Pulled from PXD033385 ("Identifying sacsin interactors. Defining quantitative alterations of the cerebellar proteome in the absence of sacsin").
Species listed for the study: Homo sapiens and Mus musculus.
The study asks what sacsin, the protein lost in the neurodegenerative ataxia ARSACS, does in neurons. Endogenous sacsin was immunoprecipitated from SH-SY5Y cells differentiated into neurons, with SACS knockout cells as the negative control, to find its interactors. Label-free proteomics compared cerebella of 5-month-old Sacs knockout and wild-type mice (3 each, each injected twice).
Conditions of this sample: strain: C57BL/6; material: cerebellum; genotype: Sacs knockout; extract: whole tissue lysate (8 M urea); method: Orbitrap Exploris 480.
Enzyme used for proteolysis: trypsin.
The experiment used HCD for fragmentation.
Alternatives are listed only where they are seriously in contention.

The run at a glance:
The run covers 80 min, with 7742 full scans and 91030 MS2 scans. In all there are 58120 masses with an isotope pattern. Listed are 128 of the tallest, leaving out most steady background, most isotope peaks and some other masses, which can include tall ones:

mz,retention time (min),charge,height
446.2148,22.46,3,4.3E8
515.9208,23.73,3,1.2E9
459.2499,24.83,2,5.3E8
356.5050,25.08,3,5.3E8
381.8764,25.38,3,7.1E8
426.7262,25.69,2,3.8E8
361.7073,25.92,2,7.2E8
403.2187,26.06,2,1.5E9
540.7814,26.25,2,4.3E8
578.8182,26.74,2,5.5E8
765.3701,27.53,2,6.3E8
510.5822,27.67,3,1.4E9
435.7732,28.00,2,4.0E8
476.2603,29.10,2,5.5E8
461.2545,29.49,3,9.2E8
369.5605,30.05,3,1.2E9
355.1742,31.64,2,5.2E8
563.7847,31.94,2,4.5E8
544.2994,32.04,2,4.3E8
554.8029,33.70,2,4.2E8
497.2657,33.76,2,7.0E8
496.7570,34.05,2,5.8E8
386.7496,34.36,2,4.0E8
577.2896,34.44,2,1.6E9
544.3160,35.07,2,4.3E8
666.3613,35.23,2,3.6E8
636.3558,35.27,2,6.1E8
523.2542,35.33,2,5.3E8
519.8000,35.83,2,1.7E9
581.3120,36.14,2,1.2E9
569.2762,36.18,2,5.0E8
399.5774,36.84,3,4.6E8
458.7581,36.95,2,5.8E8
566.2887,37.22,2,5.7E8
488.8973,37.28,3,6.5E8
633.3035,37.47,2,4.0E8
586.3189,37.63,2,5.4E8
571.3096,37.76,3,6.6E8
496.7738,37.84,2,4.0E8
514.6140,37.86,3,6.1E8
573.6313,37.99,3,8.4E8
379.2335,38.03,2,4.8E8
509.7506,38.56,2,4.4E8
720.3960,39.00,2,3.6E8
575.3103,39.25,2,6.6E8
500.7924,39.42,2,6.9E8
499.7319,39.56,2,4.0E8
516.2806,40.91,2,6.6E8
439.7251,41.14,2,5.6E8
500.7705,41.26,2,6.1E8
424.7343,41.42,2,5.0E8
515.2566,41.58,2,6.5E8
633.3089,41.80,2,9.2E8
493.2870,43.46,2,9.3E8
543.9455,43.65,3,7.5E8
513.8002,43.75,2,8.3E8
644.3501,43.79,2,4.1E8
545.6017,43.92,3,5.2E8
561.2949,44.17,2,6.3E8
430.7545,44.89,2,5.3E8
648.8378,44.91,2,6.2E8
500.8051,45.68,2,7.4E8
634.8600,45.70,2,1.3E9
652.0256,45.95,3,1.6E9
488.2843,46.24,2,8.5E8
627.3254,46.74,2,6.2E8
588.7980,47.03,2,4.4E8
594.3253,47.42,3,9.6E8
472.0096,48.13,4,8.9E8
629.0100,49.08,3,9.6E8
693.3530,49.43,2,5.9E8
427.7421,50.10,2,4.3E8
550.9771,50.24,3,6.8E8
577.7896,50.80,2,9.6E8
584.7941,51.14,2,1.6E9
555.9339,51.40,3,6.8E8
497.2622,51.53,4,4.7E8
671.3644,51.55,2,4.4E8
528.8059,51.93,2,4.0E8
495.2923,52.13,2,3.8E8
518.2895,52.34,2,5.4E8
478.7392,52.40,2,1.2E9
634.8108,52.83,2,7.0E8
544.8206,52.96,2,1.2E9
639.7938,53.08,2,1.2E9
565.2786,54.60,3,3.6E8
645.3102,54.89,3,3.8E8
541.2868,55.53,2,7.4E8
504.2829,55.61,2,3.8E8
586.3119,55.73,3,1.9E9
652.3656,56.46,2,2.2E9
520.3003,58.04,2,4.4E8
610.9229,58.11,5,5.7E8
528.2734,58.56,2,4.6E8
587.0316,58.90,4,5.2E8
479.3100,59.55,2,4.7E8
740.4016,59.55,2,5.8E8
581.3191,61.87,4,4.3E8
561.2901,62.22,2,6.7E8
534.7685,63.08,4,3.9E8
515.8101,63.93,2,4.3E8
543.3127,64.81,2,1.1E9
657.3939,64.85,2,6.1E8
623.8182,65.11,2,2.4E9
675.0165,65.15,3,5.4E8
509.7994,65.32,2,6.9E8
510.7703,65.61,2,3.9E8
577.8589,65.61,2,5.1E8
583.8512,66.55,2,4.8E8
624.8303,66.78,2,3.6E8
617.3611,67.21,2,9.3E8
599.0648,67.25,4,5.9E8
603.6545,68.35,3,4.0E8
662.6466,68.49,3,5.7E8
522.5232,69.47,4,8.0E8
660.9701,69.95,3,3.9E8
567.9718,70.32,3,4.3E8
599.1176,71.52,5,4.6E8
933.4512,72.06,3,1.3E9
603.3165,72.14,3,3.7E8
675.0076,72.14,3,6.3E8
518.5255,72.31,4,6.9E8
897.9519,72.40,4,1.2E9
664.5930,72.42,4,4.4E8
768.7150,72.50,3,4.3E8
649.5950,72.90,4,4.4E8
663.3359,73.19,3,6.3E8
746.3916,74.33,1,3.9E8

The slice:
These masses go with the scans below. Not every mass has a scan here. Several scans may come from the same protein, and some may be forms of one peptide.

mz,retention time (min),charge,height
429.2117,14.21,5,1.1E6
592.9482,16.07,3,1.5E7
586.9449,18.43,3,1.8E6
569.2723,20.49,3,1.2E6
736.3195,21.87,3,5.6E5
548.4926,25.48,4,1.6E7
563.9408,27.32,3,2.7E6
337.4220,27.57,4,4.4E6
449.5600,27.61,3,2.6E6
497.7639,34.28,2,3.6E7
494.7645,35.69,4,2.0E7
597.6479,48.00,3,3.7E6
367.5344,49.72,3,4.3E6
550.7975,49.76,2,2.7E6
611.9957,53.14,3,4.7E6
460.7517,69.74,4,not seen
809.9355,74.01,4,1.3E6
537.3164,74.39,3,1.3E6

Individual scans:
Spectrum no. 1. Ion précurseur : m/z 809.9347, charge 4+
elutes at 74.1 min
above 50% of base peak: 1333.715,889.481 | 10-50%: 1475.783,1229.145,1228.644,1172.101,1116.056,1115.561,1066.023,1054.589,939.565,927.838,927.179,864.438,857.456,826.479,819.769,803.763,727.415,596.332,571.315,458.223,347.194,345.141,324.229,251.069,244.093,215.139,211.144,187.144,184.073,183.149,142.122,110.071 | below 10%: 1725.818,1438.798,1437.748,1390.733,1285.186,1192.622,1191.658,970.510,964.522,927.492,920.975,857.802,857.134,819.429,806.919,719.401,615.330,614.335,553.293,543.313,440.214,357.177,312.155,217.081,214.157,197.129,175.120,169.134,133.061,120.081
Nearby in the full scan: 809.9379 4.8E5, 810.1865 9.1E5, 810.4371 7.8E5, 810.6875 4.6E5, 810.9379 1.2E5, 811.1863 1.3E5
Peptide matches:
- LTDQLPLIIVC[Carbamidomethyl]DRFDFVHDLVLYLYR	confident, 99%
Identified fragments: y1 175.120 | y4 614.335 | y5 727.415 | y6 826.479 | y7 939.565 | y8 1054.589 | y9 1191.658 | y9^2 596.332 | y11^2 719.401 | y16^2 1066.023 | y17^2 1115.561 | y18^2 1172.101 | y19^2 1228.644 | y19^3 819.429 | y20^2 1285.186 | y20^3 857.134 | y21^2 1333.715 | y21^3 889.481 | y22^3 927.179 | b2 215.139 | b4 458.223 | b5 571.315 | b2-H2O 197.129 | b3-H2O 312.155 | b4-H2O 440.214 | b5-H2O 553.293 | a2 187.144 | a5 543.313 | int. LP-CO 183.149 | int. LP 211.144 | int. TD 217.081 | int. DQ 244.093 | int. LPL 324.229 | int. TDQ 345.141 | int. DQL 357.177 | immonium H 110.071 | immonium F 120.081 | y19^3 M+1 819.769 | y17^2 M+1 1116.056 | y19^2 M+1 1229.145

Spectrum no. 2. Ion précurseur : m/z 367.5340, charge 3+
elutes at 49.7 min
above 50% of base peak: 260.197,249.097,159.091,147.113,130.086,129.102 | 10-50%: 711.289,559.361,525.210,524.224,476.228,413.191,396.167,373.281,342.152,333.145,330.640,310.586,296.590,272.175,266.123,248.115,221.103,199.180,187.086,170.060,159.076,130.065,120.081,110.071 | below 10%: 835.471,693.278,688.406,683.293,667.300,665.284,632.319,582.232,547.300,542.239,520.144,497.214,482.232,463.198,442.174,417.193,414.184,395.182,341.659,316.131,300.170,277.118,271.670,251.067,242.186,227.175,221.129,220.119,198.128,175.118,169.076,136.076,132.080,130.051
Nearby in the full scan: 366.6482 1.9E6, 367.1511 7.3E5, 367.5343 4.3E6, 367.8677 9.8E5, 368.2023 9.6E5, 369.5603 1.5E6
Peptide matches:
- QHFEWLLK	confident, 99%
Identified fragments: y1 147.113 | y2 260.197 | y3 373.281 | y4 559.361 | y5 688.406 | y6 835.471 | b2 266.123 | b3 413.191 | b4 542.239 | y1-H2O 129.102 | y1-NH3 130.086 | y2-H2O 242.186 | y4-NH3^2 271.670 | b2-H2O 248.115 | b2-NH3 249.097 | b3-H2O 395.182 | b3-NH3 396.167 | b4-H2O 524.224 | b4-NH3 525.210 | b5-NH3 711.289 | int. LL-CO 199.180 | int. LL 227.175 | int. WL-CO 272.175 | int. FE 277.118 | int. WL 300.170 | int. EW 316.131 | int. FEW 463.198 | immonium H 110.071 | immonium F 120.081 | immonium W 159.091

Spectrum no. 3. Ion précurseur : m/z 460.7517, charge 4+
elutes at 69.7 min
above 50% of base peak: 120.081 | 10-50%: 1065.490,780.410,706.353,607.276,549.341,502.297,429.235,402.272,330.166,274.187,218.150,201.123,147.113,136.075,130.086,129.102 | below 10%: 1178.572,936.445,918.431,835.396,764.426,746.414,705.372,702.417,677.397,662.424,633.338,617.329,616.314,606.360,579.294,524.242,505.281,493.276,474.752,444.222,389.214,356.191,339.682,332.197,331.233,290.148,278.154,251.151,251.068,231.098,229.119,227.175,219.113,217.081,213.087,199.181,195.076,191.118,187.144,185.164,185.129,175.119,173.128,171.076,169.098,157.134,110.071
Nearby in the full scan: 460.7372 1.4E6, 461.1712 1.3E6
Peptide matches:
- ARESYVETELIFALAK	confident, 98%
Identified fragments: y1 147.113 | y2 218.150 | y3 331.233 | y4 402.272 | y5 549.341 | y6 662.424 | b4 444.222 | b6 706.353 | b7 835.396 | b8 936.445 | b9 1065.490 | b10 1178.572 | y1-H2O 129.102 | y1-NH3 130.086 | y2-NH3 201.123 | b8-H2O 918.431 | b9-H2O^2 524.242 | int. AL-CO 157.134 | int. AL 185.129 | int. FA-CO 191.118 | int. LI-CO 199.181 | int. ET-H2O 213.087 | int. ES 217.081 | int. FA 219.113 | int. LI 227.175 | int. VE 229.119 | int. ET 231.098 | int. VET 330.166 | int. IFA 332.197 | immonium F 120.081 | immonium Y 136.075
Likely co-fragmented peptide: HILELASILDVR (3+), giving y1 175.119 | b2 251.151 | y2 274.187 | y3 389.214 | b4 493.276 | y4 502.297 | b5 606.360 | b6 677.397 | y6 702.417 | b7 764.426

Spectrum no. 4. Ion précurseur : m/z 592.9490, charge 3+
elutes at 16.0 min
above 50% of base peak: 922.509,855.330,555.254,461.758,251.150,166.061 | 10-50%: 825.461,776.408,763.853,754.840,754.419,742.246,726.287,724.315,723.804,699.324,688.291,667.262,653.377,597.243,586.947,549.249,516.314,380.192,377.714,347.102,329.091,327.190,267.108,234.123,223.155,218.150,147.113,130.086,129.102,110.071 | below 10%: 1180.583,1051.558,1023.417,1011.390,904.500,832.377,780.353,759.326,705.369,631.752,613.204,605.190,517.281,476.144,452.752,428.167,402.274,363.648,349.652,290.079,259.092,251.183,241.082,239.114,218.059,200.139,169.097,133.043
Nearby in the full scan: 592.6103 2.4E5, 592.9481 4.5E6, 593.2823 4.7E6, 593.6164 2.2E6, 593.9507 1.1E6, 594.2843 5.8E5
Peptide matches:
- IHEGC[Carbamidomethyl]EEPATHNALAK	confident, 99%
Identified fragments: y1 147.113 | y2 218.150 | y4 402.274 | y5 516.314 | y6 653.377 | y6^2 327.190 | y7 754.419 | y7^2 377.714 | y8 825.461 | y9 922.509 | y9^2 461.758 | y10 1051.558 | y11 1180.583 | y13^2 699.324 | y14^2 763.853 | y15^2 832.377 | y15^3 555.254 | b2 251.150 | b3 380.192 | b5 597.243 | b6 726.287 | b6^2 363.648 | b7 855.330 | b7^2 428.167 | b9 1023.417 | b12^2 688.291 | b13^2 723.804 | b14^2 780.353 | y1-H2O 129.102 | y1-NH3 130.086 | y2-H2O 200.139 | y9-H2O 904.500 | y9-H2O^2 452.752 | y10-H2O^2 517.281 | y14-H2O^2 754.840 | a2 223.155 | precursor-H2O^3 586.947 | int. PA 169.097 | int. GC[Carbamidomethyl] 218.059 | int. TH 239.114 | int. EE-H2O 241.082 | int. EE 259.092 | int. HE 267.108 | int. C[Carbamidomethyl]E 290.079 | int. EGC[Carbamidomethyl]-H2O 329.091 | int. EGC[Carbamidomethyl] 347.102 | int. EGC[Carbamidomethyl]E 476.144 | immonium H 110.071 | immonium C(cam) 133.043

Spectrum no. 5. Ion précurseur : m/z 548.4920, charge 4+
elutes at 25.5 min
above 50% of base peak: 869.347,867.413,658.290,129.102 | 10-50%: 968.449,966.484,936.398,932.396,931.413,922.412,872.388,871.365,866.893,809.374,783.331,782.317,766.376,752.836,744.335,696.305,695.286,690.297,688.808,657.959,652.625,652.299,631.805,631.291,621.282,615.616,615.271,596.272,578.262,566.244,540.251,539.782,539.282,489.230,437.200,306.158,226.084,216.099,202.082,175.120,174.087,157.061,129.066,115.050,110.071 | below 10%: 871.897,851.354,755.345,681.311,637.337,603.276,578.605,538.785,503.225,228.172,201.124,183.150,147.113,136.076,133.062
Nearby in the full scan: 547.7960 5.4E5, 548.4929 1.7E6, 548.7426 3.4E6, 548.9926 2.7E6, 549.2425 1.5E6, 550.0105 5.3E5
Peptide matches:
- NSQEDLQDRHVSSEEMMR	confident, 99%
Identified fragments: y1 175.120 | y2 306.158 | y3 437.200 | y4 566.244 | y5 695.286 | y6 782.317 | y7 869.347 | y10^2 631.291 | y11^2 688.808 | y12^2 752.836 | y13^2 809.374 | y14^2 866.893 | y14^3 578.262 | y15^2 931.413 | y15^3 621.282 | b2 202.082 | y15-H2O^2 922.412 | b10-H2O^2 603.276 | a2 174.087 | int. SQ 216.099 | immonium H 110.071

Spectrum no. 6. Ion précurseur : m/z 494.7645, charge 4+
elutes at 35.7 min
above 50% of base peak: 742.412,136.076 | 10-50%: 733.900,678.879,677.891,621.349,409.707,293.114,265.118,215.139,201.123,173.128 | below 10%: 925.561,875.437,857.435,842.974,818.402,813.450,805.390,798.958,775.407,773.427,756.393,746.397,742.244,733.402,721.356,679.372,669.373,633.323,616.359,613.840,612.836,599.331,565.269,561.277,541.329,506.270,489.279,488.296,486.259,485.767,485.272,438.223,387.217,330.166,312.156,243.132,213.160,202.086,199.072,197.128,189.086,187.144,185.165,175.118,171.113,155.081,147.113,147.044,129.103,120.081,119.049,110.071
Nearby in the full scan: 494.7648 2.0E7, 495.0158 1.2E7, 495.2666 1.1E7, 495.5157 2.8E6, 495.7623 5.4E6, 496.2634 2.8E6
Peptide matches:
- YESLELC[Carbamidomethyl]RPVLQQGRK	confident, 99%
Identified fragments: y1 147.113 | y4 488.296 | y5 616.359 | y8 925.561 | y9^2 541.329 | y10^2 621.349 | y11^2 677.891 | y12^2 742.412 | y13^2 798.958 | b2 293.114 | y1-H2O 129.103 | y5-NH3 599.331 | y10-NH3^2 612.836 | y11-NH3^2 669.373 | y12-H2O^2 733.402 | y12-NH3^2 733.900 | a2 265.118 | int. SL-CO 173.128 | int. VL-CO 185.165 | int. PV 197.128 | int. SL 201.123 | int. VL 213.160 | int. LE-CO 215.139 | int. LE 243.132 | int. ESL-H2O 312.156 | int. ESL 330.166 | immonium Y 136.076

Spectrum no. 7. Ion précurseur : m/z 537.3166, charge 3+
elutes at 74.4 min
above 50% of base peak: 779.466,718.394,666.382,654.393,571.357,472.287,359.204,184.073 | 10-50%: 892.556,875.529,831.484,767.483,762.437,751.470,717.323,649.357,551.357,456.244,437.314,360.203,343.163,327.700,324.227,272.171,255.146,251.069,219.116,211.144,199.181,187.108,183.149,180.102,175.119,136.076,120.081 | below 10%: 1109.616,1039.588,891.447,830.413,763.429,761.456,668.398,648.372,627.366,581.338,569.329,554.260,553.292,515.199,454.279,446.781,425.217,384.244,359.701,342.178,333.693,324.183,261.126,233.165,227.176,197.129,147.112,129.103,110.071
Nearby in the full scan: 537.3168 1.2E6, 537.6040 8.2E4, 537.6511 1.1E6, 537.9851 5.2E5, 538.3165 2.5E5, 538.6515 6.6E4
Peptide matches:
- PLLLNDLLM[Oxidation]VLSPR	confident, 99%
Identified fragments: y1 175.119 | y2 272.171 | y3 359.204 | y3^2 180.102 | y4 472.287 | y5 571.357 | y6 718.394 | y6^2 359.701 | y7 831.484 | b2 211.144 | b3 324.227 | b4 437.314 | b5 551.357 | b6 666.382 | b7 779.466 | b8 892.556 | b9 1039.588 | y2-NH3 255.146 | y3-NH3 342.178 | y4-H2O 454.279 | y6-CH4SO 654.393 | y6-CH4SO^2 327.700 | y7-CH4SO 767.483 | b6-H2O 648.372 | b6-NH3 649.357 | b7-H2O 761.456 | b7-NH3 762.437 | b8-NH3 875.529 | a2 183.149 | a7 751.470 | int. LL-CO 199.181 | int. LL 227.176 | int. LM[Oxidation] 261.126 | int. LND 343.163 | int. LLND 456.244

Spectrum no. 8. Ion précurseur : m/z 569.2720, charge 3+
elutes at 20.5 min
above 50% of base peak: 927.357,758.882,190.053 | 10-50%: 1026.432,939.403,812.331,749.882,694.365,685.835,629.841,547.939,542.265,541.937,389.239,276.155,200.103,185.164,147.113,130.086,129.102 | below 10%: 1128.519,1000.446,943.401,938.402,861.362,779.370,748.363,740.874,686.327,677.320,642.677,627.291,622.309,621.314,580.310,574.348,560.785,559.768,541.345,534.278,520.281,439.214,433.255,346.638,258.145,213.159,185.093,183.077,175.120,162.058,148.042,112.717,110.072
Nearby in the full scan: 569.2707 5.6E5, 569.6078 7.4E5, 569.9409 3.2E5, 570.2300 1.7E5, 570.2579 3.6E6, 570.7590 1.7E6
Peptide matches:
- [Acetyl]-M[Oxidation]EEVRGENEGKLEK	confident, 99%
Identified fragments: y1 147.113 | y2 276.155 | y3 389.239 | y10^2 580.310 | y11^2 629.841 | y12^2 694.365 | y13^2 758.882 | b1 190.053 | y1-H2O 129.102 | y1-NH3 130.086 | y2-H2O 258.145 | y13-H2O^2 749.882 | a1 162.058 | precursor-CH4SO^3 547.939

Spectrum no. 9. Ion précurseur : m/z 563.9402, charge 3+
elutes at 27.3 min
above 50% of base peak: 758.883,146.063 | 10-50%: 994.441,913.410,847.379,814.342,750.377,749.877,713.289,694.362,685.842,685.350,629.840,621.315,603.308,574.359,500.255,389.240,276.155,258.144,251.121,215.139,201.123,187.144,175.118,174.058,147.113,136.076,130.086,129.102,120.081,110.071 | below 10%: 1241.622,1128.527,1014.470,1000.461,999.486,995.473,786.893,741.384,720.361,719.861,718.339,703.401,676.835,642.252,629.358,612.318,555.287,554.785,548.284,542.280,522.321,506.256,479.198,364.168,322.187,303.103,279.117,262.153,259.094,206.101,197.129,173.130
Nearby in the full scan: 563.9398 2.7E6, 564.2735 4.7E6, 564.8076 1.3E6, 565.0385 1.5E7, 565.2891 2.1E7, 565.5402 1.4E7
Against scan 8, the neutral mass is about 16.00 Da lighter. Recurring here: scan 8's y1, y2, y3, y11^2, y12^2 and y13^2. Moved by the same mass: scan 8's b1 to 174.058.
Peptide matches:
- [Acetyl]-MEEVRGENEGKLEK	confident, 99%
Identified fragments: y1 147.113 | y2 276.155 | y3 389.240 | y5 574.359 | y6 703.401 | y11^2 629.840 | y12^2 694.362 | y13^2 758.883 | b1 174.058 | b2 303.103 | y1-H2O 129.102 | y1-NH3 130.086 | y2-H2O 258.144 | y12-H2O^2 685.350 | y13-H2O^2 749.877 | y13-NH3^2 750.377 | a1 146.063 | int. EE 259.094
Likely co-fragmented peptide: MFEDPETTR (2+), giving y1 175.118 | b2 279.117 | y4 506.256 | y5 603.308 | y6 718.339 | y7 847.379 | y8 994.441

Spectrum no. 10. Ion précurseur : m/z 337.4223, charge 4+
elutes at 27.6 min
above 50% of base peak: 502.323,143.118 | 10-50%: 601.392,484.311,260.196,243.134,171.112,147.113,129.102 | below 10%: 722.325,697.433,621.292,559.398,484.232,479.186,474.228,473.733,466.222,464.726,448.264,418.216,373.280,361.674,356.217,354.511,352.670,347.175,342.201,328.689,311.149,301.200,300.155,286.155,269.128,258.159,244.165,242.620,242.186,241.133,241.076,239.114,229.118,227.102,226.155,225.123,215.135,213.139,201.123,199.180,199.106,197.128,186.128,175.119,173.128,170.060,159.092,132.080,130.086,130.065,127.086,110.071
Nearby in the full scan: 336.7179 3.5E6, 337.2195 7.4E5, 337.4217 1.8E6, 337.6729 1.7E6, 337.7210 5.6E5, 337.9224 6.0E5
Peptide matches:
- WVPEITHHCPK	confident, 99%
Identified fragments: y1 147.113 | y2 244.165 | y3 347.175 | y4 484.232 | y4^2 242.620 | y5 621.292 | y5^2 311.149 | y6^2 361.674 | y7^2 418.216 | y9^3 354.511 | b2 286.155 | y1-H2O 129.102 | y1-NH3 130.086 | y2-H2O 226.155 | y4-H2O 466.222 | y6-H2O^2 352.670 | y8-H2O^2 473.733 | y8-NH3^2 474.228 | a2 258.159 | immonium H 110.071 | immonium W 159.092

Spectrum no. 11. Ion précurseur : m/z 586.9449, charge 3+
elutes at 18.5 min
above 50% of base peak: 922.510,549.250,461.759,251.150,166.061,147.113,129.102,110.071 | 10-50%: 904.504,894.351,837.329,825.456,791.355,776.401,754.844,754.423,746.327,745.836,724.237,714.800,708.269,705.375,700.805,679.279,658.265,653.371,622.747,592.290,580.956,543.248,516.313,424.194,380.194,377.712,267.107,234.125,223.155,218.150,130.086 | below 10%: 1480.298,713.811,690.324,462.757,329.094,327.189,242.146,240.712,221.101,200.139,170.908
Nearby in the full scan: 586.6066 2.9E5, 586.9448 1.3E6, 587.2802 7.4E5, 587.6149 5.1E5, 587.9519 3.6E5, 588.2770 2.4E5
Compared with scan 4, the neutral mass is about 18.01 Da lighter. Shared peaks include that scan's y5, y6, y6^2, y7, y7^2, y8, y9 and y9^2. Moved by the same mass, divided by the ion's charge: scan 4's b6 to 708.269, b7 to 837.329, b12^2 to 679.279, b13^2 to 714.800, y13^2 to 690.324.
Peptide matches:
- IHEGC[Carbamidomethyl]E[Dehydrated]EPATHNALAK	likely, 75%
- IHEGC[Carbamidomethyl]EE[Dehydrated]PATHNALAK	unlikely, 15%
The fragments leave the site open.
Identified fragments under the best match: y1 147.113 | y2 218.150 | y5 516.313 | y6 653.371 | y6^2 327.189 | y7 754.423 | y7^2 377.712 | y8 825.456 | y9 922.510 | y9^2 461.759 | y13^2 690.324 | y14^2 754.844 | y15^3 549.250 | b2 251.150 | b3 380.194 | b6 708.269 | b7 837.329 | b12^2 679.279 | b13^2 714.800 | y1-H2O 129.102 | y1-NH3 130.086 | y2-H2O 200.139 | y9-H2O 904.504 | y14-H2O^2 745.836 | y14-NH3^2 746.327 | a2 223.155 | int. HE 267.107 | int. ATHN 424.194 | immonium H 110.071

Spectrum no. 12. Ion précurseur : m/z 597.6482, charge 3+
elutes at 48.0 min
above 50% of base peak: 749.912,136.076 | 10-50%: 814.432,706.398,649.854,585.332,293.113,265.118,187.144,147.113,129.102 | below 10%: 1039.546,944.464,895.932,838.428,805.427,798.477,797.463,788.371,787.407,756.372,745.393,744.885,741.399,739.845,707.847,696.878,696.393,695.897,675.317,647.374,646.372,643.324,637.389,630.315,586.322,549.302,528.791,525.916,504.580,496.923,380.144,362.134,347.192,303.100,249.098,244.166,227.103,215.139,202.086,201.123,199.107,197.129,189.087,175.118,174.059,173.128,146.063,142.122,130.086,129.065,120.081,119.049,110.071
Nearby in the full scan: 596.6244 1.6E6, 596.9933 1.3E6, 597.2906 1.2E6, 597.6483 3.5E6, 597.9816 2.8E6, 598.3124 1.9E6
Against scan 6, this peptide measures about 185.11 Da lighter. The peaks in common include that scan's b2. Shifted by that mass, divided by the ion's charge: scan 6's y10^2 to 528.791 (y9^2 here), y11^2 to 585.332 (y10^2 here), y12^2 to 649.854 (y11^2 here), y13^2 to 706.398 (y12^2 here).
Peptide matches:
- YESLELCRPVLQQGR	probable, 90%
Identified fragments: y1 175.118 | y7 797.463 | y9^2 528.791 | y10^2 585.332 | y11^2 649.854 | y12^2 706.398 | y13^2 749.912 | y14^2 814.432 | b2 293.113 | b3 380.144 | y9-NH3 1039.546 | y13-NH3^2 741.399 | y14-H2O^2 805.427 | b3-H2O 362.134 | a2 265.118 | int. SL-CO 173.128 | int. PV 197.129 | int. SL 201.123 | immonium Y 136.076

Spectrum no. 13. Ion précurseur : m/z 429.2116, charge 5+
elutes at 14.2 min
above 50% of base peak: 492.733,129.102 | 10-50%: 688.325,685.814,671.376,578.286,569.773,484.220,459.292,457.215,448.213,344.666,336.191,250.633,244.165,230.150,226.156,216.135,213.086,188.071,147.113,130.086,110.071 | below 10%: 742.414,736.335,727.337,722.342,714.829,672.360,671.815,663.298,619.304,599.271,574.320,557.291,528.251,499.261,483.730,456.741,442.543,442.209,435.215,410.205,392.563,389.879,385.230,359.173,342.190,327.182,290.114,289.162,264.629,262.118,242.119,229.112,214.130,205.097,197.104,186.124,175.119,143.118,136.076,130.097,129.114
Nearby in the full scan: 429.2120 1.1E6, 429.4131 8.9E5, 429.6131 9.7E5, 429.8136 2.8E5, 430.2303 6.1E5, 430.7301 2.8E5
Peptide matches:
- GRQDAGRQDPGS[Dehydrated]YTPDSKPK	likely, 75%
- GRQDAGRQDPGSYT[Dehydrated]PDSKPK	unlikely, 15%
The fragments leave the site open.
Identified fragments under the best match: y1 147.113 | y2 244.165 | y4 459.292 | y4^2 230.150 | y5 574.320 | y6 671.376 | y6^2 336.191 | b2 214.130 | b3 342.190 | b4 457.215 | b4^2 229.112 | b5 528.251 | b5^2 264.629 | b8^2 435.215 | b9^2 492.733 | b11^2 569.773 | b13^2 685.814 | b14^2 736.335 | y1-H2O 129.102 | y1-NH3 130.086 | y2-H2O 226.156 | y5-NH3 557.291 | y6-H2O^2 327.182 | b2-NH3 197.104 | b9-H2O^2 483.730 | b9-NH3^2 484.220 | b14-H2O^2 727.337 | int. DP 213.086 | int. SK 216.135 | int. GS[Dehydrated]Y 290.114 | immonium R 129.114 | immonium Y 136.076

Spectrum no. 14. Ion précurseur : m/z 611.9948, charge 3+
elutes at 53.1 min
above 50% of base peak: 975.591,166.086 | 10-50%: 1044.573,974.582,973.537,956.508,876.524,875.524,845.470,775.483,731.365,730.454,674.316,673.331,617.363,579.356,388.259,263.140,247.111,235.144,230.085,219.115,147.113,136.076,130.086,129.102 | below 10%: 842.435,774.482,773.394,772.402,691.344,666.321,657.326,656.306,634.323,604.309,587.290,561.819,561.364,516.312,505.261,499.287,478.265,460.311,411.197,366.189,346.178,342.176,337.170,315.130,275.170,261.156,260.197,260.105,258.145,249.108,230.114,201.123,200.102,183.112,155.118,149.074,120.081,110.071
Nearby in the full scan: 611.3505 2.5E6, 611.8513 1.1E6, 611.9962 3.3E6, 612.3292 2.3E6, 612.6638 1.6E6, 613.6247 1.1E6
Peptide matches:
- VYVGNASVAQDITQLQK	confident, 99%
Identified fragments: y1 147.113 | y2 275.170 | y3 388.259 | y4 516.312 | y5 617.363 | y6 730.454 | y7 845.470 | y8 973.537 | y9 1044.573 | b2 263.140 | b6 604.309 | b7 691.344 | y1-H2O 129.102 | y1-NH3 130.086 | y2-NH3 258.145 | y4-NH3 499.287 | y8-NH3 956.508 | y8-H2O^2 478.265 | b6-NH3 587.290 | b7-H2O 673.331 | b7-NH3 674.316 | b8-H2O 772.402 | b8-NH3 773.394 | a2 235.144 | int. AQD 315.130 | int. VGNA 342.176 | immonium Y 136.076

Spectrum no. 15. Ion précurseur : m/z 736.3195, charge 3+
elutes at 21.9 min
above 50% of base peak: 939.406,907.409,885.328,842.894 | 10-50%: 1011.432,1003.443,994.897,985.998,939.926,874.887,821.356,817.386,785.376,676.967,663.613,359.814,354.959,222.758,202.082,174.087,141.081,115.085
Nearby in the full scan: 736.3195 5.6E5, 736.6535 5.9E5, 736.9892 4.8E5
Peptide matches:
- NSQEDLQDRHVSSEEM[Oxidation]MR	possible, 45%
- NSQEDLQDRHVSSEEMM[Oxidation]R	possible, 45%
The fragments leave the site open.
Identified fragments under the best match: y7 885.328 | y13^2 817.386 | y14^2 874.887 | y15^2 939.406 | y16^2 1003.443 | b2 202.082 | y13-CH4SO^2 785.376 | y15-CH4SO^2 907.409 | a2 174.087

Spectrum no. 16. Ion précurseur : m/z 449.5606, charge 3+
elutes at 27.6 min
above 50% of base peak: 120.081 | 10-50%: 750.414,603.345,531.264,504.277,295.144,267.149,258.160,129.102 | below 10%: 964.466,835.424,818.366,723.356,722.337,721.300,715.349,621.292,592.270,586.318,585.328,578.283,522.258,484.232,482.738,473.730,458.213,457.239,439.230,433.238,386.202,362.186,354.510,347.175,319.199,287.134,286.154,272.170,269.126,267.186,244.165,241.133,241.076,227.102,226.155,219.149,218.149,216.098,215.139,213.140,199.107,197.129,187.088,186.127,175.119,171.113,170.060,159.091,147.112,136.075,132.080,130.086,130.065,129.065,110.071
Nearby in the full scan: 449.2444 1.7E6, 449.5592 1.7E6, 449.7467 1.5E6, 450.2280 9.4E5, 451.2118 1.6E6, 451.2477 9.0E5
Same neutral mass as scan 10, in a different charge state and at about the same time. Shared peaks include that scan's b2, y1, y2, y3, y4, y5 and y9^3.
Peptide matches:
- WVPEITHHCPK	confident, 99%
Identified fragments: y1 147.112 | y2 244.165 | y3 347.175 | y4 484.232 | y5 621.292 | y6 722.337 | y7 835.424 | y8 964.466 | y8^2 482.738 | y9^2 531.264 | y9^3 354.510 | b2 286.154 | y1-H2O 129.102 | y1-NH3 130.086 | y2-H2O 226.155 | y8-H2O^2 473.730 | y9-H2O^2 522.258 | a2 258.160 | immonium H 110.071 | immonium W 159.091

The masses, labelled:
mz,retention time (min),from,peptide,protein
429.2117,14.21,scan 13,GRQDAGRQDPGS[Dehydrated]YTPDSKPK (site uncertain),Mlc1
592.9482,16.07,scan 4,IHEGC[Carbamidomethyl]EEPATHNALAK,Cltc
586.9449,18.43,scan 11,IHEGC[Carbamidomethyl]E[Dehydrated]EPATHNALAK (site uncertain),Cltc
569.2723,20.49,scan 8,[Acetyl]-M[Oxidation]EEVRGENEGKLEK,Tceal3
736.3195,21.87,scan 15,NSQEDLQDRHVSSEEM[Oxidation]MR (site uncertain),Tceal3 (or a close relative)
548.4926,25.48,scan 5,NSQEDLQDRHVSSEEMMR,Tceal3 (or a close relative)
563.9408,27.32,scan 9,[Acetyl]-MEEVRGENEGKLEK,Tceal3
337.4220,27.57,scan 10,WVPEITHHCPK,Cdc42
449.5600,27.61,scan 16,WVPEITHHCPK,Cdc42
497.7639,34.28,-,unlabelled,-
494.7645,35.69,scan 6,YESLELC[Carbamidomethyl]RPVLQQGRK,Cltc
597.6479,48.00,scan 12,YESLELCRPVLQQGR,Cltc
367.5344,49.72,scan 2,QHFEWLLK,Prep
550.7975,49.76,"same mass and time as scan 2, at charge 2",QHFEWLLK,Prep
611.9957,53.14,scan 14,VYVGNASVAQDITQLQK,Dusp3
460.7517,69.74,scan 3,ARESYVETELIFALAK,Cltc
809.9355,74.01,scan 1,LTDQLPLIIVC[Carbamidomethyl]DRFDFVHDLVLYLYR,Cltc
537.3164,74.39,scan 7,PLLLNDLLM[Oxidation]VLSPR,Cltc

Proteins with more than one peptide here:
- Scans 1, 3, 4, 6, 7, 11 and 12: 6 peptides of Clathrin heavy chain 1 (Cltc, Q68FD5). These scans cover residues 430-445, 768-793, 866-881, 1164-1179 and 1416-1429 of its 1675 residues.
- Scans 5, 8, 9 and 15: 2 peptides of Transcription elongation factor A protein-like 3 (Tceal3, Q8R0A5). These scans cover residues 1-14 and 123-140 of its 200 residues. 1 of the peptides could also come from a close relative.